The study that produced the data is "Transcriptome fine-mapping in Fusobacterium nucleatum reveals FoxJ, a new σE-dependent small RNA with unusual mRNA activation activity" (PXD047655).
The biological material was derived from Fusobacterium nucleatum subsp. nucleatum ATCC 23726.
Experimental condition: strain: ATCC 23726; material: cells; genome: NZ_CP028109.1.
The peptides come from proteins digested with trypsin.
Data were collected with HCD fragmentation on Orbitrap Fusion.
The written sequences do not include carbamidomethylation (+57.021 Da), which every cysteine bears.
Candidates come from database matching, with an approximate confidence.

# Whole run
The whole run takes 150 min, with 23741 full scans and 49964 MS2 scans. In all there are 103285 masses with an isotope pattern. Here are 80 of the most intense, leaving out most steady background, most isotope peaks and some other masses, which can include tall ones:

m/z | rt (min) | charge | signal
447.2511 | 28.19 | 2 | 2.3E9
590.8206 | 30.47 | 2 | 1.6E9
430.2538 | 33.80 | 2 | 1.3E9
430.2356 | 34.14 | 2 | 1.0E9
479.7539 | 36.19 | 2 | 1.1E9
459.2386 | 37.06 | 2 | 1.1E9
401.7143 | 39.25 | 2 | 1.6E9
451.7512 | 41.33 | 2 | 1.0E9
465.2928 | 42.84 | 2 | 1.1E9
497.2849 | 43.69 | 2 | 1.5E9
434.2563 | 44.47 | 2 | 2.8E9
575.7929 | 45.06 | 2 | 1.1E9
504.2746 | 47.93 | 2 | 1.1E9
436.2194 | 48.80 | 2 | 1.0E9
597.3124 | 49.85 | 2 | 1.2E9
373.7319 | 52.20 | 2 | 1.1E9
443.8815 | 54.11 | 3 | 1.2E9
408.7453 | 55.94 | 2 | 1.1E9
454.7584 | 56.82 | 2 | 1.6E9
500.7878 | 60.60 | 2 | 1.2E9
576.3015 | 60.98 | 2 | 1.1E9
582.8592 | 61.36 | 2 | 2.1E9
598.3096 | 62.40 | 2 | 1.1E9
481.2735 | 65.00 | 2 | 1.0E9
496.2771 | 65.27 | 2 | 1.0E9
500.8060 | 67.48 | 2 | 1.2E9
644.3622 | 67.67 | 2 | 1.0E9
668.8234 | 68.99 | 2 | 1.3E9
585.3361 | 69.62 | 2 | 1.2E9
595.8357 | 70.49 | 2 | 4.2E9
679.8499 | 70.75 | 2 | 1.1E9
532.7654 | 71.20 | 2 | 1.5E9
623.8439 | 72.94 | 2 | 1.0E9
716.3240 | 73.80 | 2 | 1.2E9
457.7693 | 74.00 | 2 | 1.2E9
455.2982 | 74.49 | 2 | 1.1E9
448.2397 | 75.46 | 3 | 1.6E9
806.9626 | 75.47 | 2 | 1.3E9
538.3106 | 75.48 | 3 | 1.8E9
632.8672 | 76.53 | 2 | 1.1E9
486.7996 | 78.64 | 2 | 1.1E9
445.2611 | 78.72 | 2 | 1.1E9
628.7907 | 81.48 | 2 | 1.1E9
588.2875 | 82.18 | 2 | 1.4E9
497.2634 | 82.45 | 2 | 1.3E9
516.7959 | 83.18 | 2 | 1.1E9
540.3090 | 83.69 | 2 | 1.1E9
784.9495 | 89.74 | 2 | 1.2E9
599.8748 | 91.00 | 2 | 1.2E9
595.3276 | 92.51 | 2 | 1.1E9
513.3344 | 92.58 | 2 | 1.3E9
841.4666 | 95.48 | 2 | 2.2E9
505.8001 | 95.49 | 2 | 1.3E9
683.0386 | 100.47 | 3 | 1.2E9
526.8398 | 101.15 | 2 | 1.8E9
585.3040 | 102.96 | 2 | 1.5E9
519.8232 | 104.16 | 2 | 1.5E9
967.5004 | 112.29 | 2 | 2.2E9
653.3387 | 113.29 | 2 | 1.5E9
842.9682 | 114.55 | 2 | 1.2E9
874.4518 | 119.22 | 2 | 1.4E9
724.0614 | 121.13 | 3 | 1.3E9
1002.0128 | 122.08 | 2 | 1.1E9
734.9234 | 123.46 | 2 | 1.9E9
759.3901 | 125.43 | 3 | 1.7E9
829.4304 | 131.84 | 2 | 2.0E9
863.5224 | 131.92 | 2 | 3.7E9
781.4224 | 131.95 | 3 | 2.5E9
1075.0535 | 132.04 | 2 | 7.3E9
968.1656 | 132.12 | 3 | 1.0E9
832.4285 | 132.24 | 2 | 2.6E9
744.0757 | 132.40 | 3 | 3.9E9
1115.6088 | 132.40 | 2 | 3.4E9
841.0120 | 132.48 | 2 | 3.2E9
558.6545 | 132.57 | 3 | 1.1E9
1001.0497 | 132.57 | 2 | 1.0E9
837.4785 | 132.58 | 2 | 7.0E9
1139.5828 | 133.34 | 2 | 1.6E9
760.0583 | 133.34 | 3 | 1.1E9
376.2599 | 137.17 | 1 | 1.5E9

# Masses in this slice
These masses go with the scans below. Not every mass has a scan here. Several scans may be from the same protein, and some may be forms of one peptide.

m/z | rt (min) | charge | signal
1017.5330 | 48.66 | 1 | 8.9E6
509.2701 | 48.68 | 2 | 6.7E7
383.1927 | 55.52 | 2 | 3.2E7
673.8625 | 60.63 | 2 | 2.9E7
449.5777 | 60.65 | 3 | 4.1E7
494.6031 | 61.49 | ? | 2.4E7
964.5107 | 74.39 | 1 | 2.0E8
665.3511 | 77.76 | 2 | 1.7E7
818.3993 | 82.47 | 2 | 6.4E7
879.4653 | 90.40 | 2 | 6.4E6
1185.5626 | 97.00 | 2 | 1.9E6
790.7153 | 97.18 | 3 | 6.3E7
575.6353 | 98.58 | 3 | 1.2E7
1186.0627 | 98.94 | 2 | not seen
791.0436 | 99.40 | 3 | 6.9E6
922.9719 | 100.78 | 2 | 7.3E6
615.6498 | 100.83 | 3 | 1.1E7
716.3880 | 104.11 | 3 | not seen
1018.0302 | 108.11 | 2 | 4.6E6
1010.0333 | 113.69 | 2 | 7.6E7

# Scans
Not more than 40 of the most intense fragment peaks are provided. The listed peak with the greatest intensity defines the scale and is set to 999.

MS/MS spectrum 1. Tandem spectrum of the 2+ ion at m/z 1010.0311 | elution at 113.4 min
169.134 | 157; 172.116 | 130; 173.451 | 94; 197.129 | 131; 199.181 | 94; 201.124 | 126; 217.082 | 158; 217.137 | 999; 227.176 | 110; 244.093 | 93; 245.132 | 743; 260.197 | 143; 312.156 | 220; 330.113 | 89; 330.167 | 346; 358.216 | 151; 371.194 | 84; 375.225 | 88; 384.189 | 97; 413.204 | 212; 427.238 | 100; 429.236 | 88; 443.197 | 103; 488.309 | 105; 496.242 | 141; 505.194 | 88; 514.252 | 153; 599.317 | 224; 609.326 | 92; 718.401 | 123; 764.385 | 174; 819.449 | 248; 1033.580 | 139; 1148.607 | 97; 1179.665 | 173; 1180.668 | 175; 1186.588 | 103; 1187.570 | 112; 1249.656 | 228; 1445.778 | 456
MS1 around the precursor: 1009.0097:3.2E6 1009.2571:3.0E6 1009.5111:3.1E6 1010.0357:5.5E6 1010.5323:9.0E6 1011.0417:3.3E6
Ion assignments: 260.197 y2, 375.225 y3, 488.309 y4, 718.401 y6, 819.449 y7, 1033.580 y9, 1148.607 y10, 1249.656 y11, 1445.778 y13, 245.132 b2, 358.216 b3, 427.238 b4-H2O, 217.137 a2, 169.134 internal-PV-CO, 197.129 internal-PV, 199.181 internal-IL-CO, 201.124 internal-LS, 217.082 internal-SE, 227.176 internal-IL, 312.156 internal-LSE-H2O, 330.167 internal-LSE, 413.204 internal-SEPV, 514.252 internal-PVTDT
Call: MILSEPVTDTITTELDLK (prob. 99%)
Source protein: Phosphoribosylformylglycinamidine synthase (purL, D5RA32)

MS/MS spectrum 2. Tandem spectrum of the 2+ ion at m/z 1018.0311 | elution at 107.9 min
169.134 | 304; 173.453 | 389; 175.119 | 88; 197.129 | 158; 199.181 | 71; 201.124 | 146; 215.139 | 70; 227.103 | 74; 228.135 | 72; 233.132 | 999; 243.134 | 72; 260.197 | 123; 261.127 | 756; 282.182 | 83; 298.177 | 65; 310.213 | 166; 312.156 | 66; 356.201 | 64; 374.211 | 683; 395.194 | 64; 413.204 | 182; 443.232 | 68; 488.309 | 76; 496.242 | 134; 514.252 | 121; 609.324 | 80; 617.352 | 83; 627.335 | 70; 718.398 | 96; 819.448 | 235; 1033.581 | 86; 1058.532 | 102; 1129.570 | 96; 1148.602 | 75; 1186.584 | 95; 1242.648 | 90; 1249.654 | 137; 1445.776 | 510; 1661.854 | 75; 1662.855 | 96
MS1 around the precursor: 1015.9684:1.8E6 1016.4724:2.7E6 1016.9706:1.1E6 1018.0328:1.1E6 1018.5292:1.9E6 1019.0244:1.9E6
Relative to scan 1, this peptide measures about 16.00 Da heavier. Recurring here: that scan's y2, y4, y6, y7, y9, y10, y11 and y13. Moved by the same mass: scan 1's b2 to 261.127, b3 to 374.211.
Ion assignments: 260.197 y2, 488.309 y4, 617.352 y5, 718.398 y6, 819.448 y7, 1033.581 y9, 1148.602 y10, 1249.654 y11, 1445.776 y13, 1661.854 y15, 261.127 b2, 374.211 b3, 197.129 b2-CH4SO, 310.213 b3-CH4SO, 356.201 b3-H2O, 443.232 b4-H2O, 233.132 a2, 201.124 internal-LS, 215.139 internal-TI, 227.103 internal-EP, 243.134 internal-EL, 298.177 internal-PVT, 413.204 internal-SEPV, 514.252 internal-PVTDT, 627.335 internal-PVTDTI, 1662.855 y15 13C
Call: M(ox)ILSEPVTDTITTELDLK (prob. 99%)
Source protein: Phosphoribosylformylglycinamidine synthase (purL, D5RA32)

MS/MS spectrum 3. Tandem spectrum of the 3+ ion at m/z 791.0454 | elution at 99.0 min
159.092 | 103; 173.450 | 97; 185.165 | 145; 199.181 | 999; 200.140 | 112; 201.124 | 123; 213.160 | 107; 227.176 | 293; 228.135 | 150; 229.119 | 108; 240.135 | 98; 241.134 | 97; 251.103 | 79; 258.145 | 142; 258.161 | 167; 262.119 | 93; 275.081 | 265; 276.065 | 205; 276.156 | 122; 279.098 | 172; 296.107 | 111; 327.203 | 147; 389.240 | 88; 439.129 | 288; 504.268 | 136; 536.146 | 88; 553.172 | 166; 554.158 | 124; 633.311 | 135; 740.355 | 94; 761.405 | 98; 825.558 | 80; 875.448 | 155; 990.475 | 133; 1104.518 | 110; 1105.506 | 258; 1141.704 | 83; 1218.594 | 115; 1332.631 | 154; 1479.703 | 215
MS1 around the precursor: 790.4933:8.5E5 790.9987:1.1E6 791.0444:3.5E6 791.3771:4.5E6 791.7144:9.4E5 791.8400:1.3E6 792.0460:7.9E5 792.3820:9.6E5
Ion assignments: 276.156 y2, 389.240 y3, 504.268 y4, 633.311 y5, 761.405 y6, 875.448 y7, 990.475 y8, 1105.506 y9, 1218.594 y10, 1332.631 y11, 1479.703 y12, 740.355 y12(2+), 227.176 b2, 258.145 y2-H2O, 199.181 a2, 200.140 internal-IN-CO, 201.124 internal-DI-CO, 228.135 internal-IN, 229.119 internal-DI, 251.103 internal-YD-CO, 262.119 internal-FN, 275.081 internal-NC, 279.098 internal-YD, 439.129 internal-CYD, 553.172 internal-NCYD
Call: LINCYDIFNLN(deam)DNKEDIEK (prob. 90%); alternatively LINCYDIFN(deam)LNDNKEDIEK (prob. 5%)
Source protein: Phosphoribosylformylglycinamidine synthase (purL, D5RA32)

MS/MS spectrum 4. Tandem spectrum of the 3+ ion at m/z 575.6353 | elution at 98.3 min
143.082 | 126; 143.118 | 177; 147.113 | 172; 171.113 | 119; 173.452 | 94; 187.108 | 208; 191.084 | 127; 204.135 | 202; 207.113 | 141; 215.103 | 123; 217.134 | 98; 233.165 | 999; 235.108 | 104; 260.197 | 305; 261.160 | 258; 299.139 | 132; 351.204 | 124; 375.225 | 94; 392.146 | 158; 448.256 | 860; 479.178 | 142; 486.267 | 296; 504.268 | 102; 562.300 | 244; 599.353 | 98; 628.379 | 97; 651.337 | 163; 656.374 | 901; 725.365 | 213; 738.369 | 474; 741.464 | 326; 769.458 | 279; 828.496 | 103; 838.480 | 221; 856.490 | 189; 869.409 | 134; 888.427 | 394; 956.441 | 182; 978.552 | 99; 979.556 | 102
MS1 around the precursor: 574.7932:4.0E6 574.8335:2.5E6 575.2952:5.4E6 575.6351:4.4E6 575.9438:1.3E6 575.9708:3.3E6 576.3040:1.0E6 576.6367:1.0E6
Ion assignments: 147.113 y1, 260.197 y2, 375.225 y3, 504.268 y4, 651.337 y5, 738.369 y6, 869.409 y7, 956.441 y8, 486.267 b4, 599.353 b5, 656.374 b6, 769.458 b7, 856.490 b8, 838.480 b8-H2O, 628.379 a6, 741.464 a7, 828.496 a8, 392.146 internal-FED, 479.178 internal-SFED
Call: IRTDLGLSMSFEDLK (prob. 99%)
Source protein: Phosphoribosylformylglycinamidine synthase (purL, D5RA32)
Probable co-eluting peptide: FLYYNPFGK/2 at m/z 574.79, with 204.135 y2, 261.160 b2, 351.204 y3, 448.256 y4, 562.300 y5, 725.365 y6, 888.427 y7

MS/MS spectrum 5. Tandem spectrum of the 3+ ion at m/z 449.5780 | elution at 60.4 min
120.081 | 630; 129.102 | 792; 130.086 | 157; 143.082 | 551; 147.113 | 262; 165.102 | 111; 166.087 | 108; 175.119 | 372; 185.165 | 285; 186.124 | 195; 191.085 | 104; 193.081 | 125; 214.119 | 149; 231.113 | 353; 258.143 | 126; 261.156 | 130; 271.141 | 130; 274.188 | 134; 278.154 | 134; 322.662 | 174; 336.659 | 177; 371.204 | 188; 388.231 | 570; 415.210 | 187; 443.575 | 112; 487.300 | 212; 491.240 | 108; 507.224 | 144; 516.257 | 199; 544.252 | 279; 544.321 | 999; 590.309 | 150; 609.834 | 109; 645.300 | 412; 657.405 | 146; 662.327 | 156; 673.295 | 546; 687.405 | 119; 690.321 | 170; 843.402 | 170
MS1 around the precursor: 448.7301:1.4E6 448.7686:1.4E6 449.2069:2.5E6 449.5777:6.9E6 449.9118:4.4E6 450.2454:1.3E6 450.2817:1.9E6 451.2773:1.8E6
Ion assignments: 175.119 y1, 274.188 y2, 388.231 y3, 487.300 y4, 544.321 y5, 657.405 y6, 609.834 y10(2+), 690.321 b5, 371.204 y3-NH3, 415.210 b3-NH3, 544.252 b4-NH3, 673.295 b5-NH3, 336.659 b5-H2O(2+), 843.402 b7-NH3, 662.327 a5, 443.575 p-H2O(3+), 186.124 internal-VN-CO, 214.119 internal-VN, 271.141 internal-GVN, 120.081 immonium F
Call: QFREELGVNVR (prob. 99%)
Source protein: Phosphoribosylformylglycinamidine synthase (purL, D5RA32)

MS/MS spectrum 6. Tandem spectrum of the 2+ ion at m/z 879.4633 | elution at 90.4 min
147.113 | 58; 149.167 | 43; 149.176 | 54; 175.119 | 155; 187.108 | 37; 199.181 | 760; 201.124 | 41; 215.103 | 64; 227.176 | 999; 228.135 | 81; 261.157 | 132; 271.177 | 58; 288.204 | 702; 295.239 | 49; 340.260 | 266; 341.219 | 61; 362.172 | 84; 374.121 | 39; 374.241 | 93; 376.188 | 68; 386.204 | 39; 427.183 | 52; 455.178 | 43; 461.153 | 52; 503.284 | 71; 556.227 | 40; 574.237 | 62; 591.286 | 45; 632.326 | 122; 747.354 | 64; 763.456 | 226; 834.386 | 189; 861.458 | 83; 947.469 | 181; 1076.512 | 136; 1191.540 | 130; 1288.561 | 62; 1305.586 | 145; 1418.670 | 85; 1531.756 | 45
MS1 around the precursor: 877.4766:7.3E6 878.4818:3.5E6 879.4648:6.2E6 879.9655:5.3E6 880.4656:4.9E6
Ion assignments: 147.113 y1, 261.157 y2, 374.241 y3, 503.284 y4, 632.326 y5, 747.354 y6, 834.386 y7, 947.469 y8, 1076.512 y9, 1191.540 y10, 1305.586 y11, 1418.670 y12, 1531.756 y13, 227.176 b2, 340.260 b3, 1288.561 y11-NH3, 199.181 a2, 201.124 internal-LS, 228.135 internal-LN, 341.219 internal-ILN, 374.121 internal-DEE, 461.153 internal-SDEE
Call: IIILNDELSDEELNK (prob. 99%)
Source protein: Phosphoribosylformylglycinamidine synthase (purL, D5RA32) (or a close relative)

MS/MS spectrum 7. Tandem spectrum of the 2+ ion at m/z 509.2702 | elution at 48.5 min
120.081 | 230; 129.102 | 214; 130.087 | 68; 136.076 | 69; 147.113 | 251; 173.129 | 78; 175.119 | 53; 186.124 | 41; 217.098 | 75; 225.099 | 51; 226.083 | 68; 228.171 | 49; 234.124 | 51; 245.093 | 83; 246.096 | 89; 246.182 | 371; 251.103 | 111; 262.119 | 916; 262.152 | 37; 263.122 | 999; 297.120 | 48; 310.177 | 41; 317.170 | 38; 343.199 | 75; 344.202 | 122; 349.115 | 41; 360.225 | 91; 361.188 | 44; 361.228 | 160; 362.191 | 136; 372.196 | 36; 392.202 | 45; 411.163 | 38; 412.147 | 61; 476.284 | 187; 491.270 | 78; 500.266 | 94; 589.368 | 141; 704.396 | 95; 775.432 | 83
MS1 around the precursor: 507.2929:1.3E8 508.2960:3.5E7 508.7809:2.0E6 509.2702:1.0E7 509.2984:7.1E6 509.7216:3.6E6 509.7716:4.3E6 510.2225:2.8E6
Ion assignments: 175.119 y1, 262.152 y2, 476.284 y4, 589.368 y5, 704.396 y6, 775.432 y7, 225.099 b2-H2O, 226.083 b2-NH3, 297.120 b3-NH3, 411.163 b4-H2O, 412.147 b4-NH3, 500.266 p-H2O(2+)
Call: QNADILTSR (prob. 99%)
Source protein: Phosphoribosylformylglycinamidine synthase (purL, D5RA32)

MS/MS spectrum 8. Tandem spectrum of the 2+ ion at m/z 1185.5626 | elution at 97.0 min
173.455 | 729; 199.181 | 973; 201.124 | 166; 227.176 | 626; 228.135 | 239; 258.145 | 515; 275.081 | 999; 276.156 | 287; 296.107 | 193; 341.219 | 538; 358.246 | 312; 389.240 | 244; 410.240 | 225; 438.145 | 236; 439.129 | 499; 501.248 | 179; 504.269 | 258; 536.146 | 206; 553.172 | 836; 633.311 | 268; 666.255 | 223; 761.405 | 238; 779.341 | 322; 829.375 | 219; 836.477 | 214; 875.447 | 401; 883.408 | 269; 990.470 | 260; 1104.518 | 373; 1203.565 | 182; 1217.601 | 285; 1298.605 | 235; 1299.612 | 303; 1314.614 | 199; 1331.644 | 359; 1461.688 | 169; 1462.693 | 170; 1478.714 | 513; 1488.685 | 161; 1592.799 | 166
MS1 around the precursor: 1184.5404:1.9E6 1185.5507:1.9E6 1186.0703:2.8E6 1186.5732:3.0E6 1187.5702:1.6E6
Relative to scan 3, this peptide measures about 1.00 Da lighter. The peaks in common include scan 3's b2, y2, y3, y4, y5, y6, y7 and y8. Moved by the same mass: scan 3's y9 to 1104.518, y10 to 1217.601, y11 to 1331.644, y12 to 1478.714.
Ion assignments: 276.156 y2, 389.240 y3, 504.269 y4, 633.311 y5, 761.405 y6, 875.447 y7, 990.470 y8, 1104.518 y9, 1217.601 y10, 1331.644 y11, 1478.714 y12, 227.176 b2, 341.219 b3, 501.248 b4, 779.341 b6, 258.145 y2-H2O, 1314.614 y11-NH3, 1461.688 y12-NH3, 199.181 a2, 228.135 internal-IN, 275.081 internal-NC, 438.145 internal-NCY, 439.129 internal-CYD, 553.172 internal-NCYD, 1462.693 y12-NH3 13C
Call: LINCYDIFNLNDNKEDIEK (prob. 90%)
Source protein: Phosphoribosylformylglycinamidine synthase (purL, D5RA32)

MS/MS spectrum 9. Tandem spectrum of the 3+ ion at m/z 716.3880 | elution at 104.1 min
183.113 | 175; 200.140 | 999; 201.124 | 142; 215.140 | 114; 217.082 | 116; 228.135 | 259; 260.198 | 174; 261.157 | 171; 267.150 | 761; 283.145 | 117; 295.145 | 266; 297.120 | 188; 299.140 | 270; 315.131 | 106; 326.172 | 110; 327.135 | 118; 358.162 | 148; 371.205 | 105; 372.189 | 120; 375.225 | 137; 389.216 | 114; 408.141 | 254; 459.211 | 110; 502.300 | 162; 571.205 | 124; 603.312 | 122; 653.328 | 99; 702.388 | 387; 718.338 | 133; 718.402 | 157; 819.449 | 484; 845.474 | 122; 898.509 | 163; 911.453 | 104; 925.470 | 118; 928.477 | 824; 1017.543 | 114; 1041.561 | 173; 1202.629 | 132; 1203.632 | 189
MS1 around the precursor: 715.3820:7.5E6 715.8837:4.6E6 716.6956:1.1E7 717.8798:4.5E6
Compared with scan 1, this peptide measures about 128.09 Da heavier. The peaks in common include that scan's y2, y3, y6 and y7.
Ion assignments: 260.198 y2, 375.225 y3, 718.402 y6, 819.449 y7, 702.388 b6, 898.509 b8
Call: KMILSEPVTDTITTELDLK (prob. 90%)
Source protein: Phosphoribosylformylglycinamidine synthase (purL, D5RA32)
Probable co-eluting peptide: NIEDIETLLQNK/2 at m/z 715.38, with 228.135 b2, 261.157 y2, 389.216 y3, 502.300 y4, 845.474 y7, 1202.629 y10

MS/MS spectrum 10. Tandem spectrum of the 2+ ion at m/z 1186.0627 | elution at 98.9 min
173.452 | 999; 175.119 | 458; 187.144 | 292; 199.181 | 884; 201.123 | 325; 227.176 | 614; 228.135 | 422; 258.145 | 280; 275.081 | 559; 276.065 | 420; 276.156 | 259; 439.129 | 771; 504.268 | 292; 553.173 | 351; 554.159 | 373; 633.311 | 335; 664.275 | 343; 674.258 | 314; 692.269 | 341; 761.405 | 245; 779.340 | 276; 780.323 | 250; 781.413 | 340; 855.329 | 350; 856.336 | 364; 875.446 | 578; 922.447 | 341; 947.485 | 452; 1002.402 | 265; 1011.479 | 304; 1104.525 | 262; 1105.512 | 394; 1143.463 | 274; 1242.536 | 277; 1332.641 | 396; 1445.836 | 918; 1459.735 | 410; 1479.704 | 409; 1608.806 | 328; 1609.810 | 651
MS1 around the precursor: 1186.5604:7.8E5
Same neutral mass as scan 3, at another charge and at about the same time. A modification may sit on another residue here, which would move the fragments between the two sites. The peaks in common include scan 3's b2, y2, y4, y5, y6, y7, y11 and y12.
Ion assignments: 276.156 y2, 504.268 y4, 633.311 y5, 761.405 y6, 875.446 y7, 1104.525 y9, 1332.641 y11, 1479.704 y12, 227.176 b2, 779.340 b6, 258.145 y2-H2O, 199.181 a2, 439.129 internal-CYD, 553.173 internal-NCYD
Call: LINCYDIFN(deam)LNDNKEDIEK (prob. 50%); alternatively LINCYDIFNLN(deam)DNKEDIEK (prob. 35%); alternatively something else (prob. 15%)
Source protein: Phosphoribosylformylglycinamidine synthase (purL, D5RA32)

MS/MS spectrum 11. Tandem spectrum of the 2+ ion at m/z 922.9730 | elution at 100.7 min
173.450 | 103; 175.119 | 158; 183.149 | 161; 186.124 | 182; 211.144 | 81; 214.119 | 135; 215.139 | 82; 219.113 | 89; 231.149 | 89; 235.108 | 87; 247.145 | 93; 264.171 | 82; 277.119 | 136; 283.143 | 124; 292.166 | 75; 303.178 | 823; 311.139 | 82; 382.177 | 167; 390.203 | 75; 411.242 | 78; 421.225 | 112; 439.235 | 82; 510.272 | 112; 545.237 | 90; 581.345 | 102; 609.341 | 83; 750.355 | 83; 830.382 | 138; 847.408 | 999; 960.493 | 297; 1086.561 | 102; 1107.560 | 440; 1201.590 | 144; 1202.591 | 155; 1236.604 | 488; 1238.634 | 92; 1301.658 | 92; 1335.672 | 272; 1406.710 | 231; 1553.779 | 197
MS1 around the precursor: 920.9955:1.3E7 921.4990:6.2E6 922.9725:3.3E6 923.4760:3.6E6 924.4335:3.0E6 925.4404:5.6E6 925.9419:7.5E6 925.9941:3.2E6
Ion assignments: 175.119 y1, 303.178 y2, 750.355 y6, 847.408 y7, 960.493 y8, 1107.560 y9, 1236.604 y10, 1335.672 y11, 1406.710 y12, 1553.779 y13, 292.166 b2, 439.235 b3, 510.272 b4, 609.341 b5, 830.382 y7-NH3, 421.225 b3-H2O, 264.171 a2, 411.242 a3, 581.345 a5, 183.149 internal-LP-CO, 211.144 internal-LP, 219.113 internal-FA, 277.119 internal-EF, 283.143 internal-PGQ, 311.139 internal-YF, 382.177 internal-YFA, 390.203 internal-EFL, 545.237 internal-PGQFD
Call: KYFAVEFLPGQFDQR (prob. 99%)
Source protein: Phosphoribosylformylglycinamidine synthase (purL, D5RA32)

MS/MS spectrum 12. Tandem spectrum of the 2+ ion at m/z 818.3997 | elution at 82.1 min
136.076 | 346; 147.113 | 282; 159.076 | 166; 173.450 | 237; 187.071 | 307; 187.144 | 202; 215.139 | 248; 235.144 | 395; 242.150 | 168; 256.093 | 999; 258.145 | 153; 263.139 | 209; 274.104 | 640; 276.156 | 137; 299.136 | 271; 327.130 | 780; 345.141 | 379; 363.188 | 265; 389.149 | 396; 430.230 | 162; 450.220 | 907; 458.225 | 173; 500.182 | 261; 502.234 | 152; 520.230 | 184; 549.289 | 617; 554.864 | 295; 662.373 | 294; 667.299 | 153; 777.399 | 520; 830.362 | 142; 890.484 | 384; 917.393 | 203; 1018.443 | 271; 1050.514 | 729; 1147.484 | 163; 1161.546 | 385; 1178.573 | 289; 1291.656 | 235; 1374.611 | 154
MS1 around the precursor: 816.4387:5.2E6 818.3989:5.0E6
Ion assignments: 147.113 y1, 276.156 y2, 363.188 y3, 450.220 y4, 549.289 y5, 662.373 y6, 777.399 y7, 890.484 y8, 1050.514 y9, 1178.573 y10, 1291.656 y11, 187.071 b2, 274.104 b3, 345.141 b4, 458.225 b5, 258.145 y2-H2O, 1161.546 y10-NH3, 256.093 b3-H2O, 327.130 b4-H2O, 159.076 a2, 430.230 a5, 242.150 internal-LQ, 389.149 internal-CID, 502.234 internal-CIDI
Call: ADSALQCIDIVSSEK (prob. 99%)
Source protein: Phosphoribosylformylglycinamidine synthase (purL, D5RA32)

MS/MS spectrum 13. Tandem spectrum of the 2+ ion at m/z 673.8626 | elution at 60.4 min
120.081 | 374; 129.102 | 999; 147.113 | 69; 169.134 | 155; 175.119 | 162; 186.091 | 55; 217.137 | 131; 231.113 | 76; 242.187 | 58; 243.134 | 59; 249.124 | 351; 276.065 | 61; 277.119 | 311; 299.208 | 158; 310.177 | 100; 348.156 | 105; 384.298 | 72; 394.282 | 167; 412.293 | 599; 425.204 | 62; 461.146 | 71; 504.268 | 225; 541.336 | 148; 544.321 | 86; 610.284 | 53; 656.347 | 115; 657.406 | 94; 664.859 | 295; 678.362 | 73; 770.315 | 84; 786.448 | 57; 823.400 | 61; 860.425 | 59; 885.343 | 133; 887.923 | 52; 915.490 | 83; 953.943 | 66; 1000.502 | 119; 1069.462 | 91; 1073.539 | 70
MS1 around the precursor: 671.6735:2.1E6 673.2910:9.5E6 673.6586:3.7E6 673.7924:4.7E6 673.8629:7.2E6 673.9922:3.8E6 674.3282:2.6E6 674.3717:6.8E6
Same neutral mass as scan 5, at another charge and at about the same time. Recurring here: that scan's y1, y5 and y6.
Ion assignments: 175.119 y1, 544.321 y5, 657.406 y6, 786.448 y7, 915.490 y8, 860.425 b7, 1073.539 b9, 664.859 p-H2O(2+), 120.081 immonium F
Call: QFREELGVNVR (prob. 99%)
Source protein: Phosphoribosylformylglycinamidine synthase (purL, D5RA32)
Probable co-eluting peptide: FEALDCGQDYK/2 at m/z 673.29, with 147.113 y1, 277.119 b2, 310.177 y2, 348.156 b3, 425.204 y3, 610.284 y5, 770.315 y6, 885.343 y7, 1069.462 y9

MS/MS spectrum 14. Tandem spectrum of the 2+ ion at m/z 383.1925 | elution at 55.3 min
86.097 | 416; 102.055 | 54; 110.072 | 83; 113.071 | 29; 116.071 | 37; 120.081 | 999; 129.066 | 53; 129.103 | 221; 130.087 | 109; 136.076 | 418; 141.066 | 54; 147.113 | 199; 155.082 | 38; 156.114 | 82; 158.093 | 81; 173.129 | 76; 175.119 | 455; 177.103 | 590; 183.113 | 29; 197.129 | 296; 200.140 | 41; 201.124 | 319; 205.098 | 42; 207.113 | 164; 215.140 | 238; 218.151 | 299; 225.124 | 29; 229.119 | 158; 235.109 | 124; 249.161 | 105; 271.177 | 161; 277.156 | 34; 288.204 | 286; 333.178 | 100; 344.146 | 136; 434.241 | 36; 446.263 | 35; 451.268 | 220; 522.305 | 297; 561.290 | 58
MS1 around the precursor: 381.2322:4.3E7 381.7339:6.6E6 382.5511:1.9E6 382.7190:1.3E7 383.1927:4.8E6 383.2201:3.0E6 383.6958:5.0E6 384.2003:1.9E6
Ion assignments: 147.113 y1, 218.151 y2, 333.178 y3, 446.263 y4, 561.290 y5, 205.098 b2, 129.103 y1-H2O, 130.087 y1-NH3, 200.140 y2-H2O, 201.124 y2-NH3, 177.103 a2, 229.119 internal-DL, 344.146 internal-DLD, 86.097 immonium L/I, 120.081 immonium F
Call: GFDLDAK (prob. 99%)
Source protein: Phosphoribosylformylglycinamidine synthase (purL, D5RA32)

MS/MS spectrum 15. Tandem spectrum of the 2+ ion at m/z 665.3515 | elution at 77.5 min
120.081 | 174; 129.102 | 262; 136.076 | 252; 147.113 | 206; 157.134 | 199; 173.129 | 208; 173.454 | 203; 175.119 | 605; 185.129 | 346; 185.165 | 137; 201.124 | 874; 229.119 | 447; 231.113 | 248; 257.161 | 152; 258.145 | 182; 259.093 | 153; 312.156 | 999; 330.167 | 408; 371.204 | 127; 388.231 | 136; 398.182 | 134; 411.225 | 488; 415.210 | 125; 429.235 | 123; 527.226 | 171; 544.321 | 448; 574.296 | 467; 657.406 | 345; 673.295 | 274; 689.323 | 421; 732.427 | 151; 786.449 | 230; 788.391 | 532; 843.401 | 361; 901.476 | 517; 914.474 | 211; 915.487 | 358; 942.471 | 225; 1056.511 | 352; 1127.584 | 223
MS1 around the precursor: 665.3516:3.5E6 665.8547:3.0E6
Against scan 13, this peptide measures about 17.02 Da lighter. The peaks in common include scan 13's y1, y5, y6, y7 and y8. Shifted by that mass: that scan's b7 to 843.401, b9 to 1056.511.
Ion assignments: 175.119 y1, 388.231 y3, 544.321 y5, 657.406 y6, 786.449 y7, 915.487 y8, 415.210 b3, 673.295 b5, 843.401 b7, 942.471 b8, 1056.511 b9, 257.161 y2-NH3, 371.204 y3-NH3, 398.182 b3-NH3, 527.226 b4-NH3, 231.113 a2, 914.474 a8, 120.081 immonium F
Call: (pyro)-QFREELGVNVR (prob. 99%)
Source protein: Phosphoribosylformylglycinamidine synthase (purL, D5RA32)

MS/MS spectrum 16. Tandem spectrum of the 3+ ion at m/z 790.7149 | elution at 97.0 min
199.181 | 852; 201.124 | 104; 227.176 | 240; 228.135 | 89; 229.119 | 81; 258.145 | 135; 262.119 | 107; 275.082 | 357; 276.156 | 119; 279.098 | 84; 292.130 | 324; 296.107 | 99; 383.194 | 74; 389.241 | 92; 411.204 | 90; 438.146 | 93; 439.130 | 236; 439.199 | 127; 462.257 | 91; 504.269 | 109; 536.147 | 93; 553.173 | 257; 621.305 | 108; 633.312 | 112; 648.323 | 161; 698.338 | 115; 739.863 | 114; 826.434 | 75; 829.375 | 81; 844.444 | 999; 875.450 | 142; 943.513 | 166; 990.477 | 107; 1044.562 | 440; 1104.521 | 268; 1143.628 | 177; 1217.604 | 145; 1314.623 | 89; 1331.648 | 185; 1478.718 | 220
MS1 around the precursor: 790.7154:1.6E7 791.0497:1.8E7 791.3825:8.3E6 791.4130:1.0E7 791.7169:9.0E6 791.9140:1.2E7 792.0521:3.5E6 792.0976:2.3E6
Same neutral mass as scan 8, in a different charge state and at about the same time. Recurring here: scan 8's y4, y5, y7, y8, y9, y10, y11 and y12.
Ion assignments: 276.156 y2, 389.241 y3, 504.269 y4, 633.312 y5, 875.450 y7, 990.477 y8, 1104.521 y9, 1217.604 y10, 1331.648 y11, 1478.718 y12, 739.863 y12(2+), 227.176 b2, 258.145 y2-H2O, 1314.623 y11-NH3, 199.181 a2, 438.146 internal-NCY, 439.130 internal-CYD, 553.173 internal-NCYD
Call: LINCYDIFNLNDNKEDIEK (prob. 99%)
Source protein: Phosphoribosylformylglycinamidine synthase (purL, D5RA32)

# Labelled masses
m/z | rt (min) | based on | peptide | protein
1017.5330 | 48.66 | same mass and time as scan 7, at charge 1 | QNADILTSR | purL
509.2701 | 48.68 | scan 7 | QNADILTSR | purL
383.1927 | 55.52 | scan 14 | GFDLDAK | purL
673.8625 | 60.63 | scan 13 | QFREELGVNVR | purL
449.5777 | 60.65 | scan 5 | QFREELGVNVR | purL
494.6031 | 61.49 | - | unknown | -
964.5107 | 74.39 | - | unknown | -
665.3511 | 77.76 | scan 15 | (pyro)-QFREELGVNVR | purL
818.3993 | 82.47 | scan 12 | ADSALQCIDIVSSEK | purL
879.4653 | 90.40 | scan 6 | IIILNDELSDEELNK | purL (or a close relative)
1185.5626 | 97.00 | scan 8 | LINCYDIFNLNDNKEDIEK | purL
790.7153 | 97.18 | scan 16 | LINCYDIFNLNDNKEDIEK | purL
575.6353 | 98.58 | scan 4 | IRTDLGLSMSFEDLK | purL
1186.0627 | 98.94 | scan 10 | LINCYDIFN(deam)LNDNKEDIEK (site uncertain) | purL
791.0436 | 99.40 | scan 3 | LINCYDIFNLN(deam)DNKEDIEK (site uncertain) | purL
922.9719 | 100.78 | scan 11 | KYFAVEFLPGQFDQR | purL
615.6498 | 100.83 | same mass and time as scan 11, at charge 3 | KYFAVEFLPGQFDQR | purL
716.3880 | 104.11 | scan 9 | KMILSEPVTDTITTELDLK | purL
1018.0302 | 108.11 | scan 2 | M(ox)ILSEPVTDTITTELDLK | purL
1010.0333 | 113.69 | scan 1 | MILSEPVTDTITTELDLK | purL

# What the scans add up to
- Scans 1, 2, 3, 4, 5, 6, 7, 8, 9, 10, 11, 12, 13, 14, 15 and 16: 10 peptides of Phosphoribosylformylglycinamidine synthase (purL, D5RA32). These scans cover residues 17-23, 28-38, 42-60, 63-81, 84-137 and 184-198 of its 1249 residues. 1 of the peptides could also come from a close relative.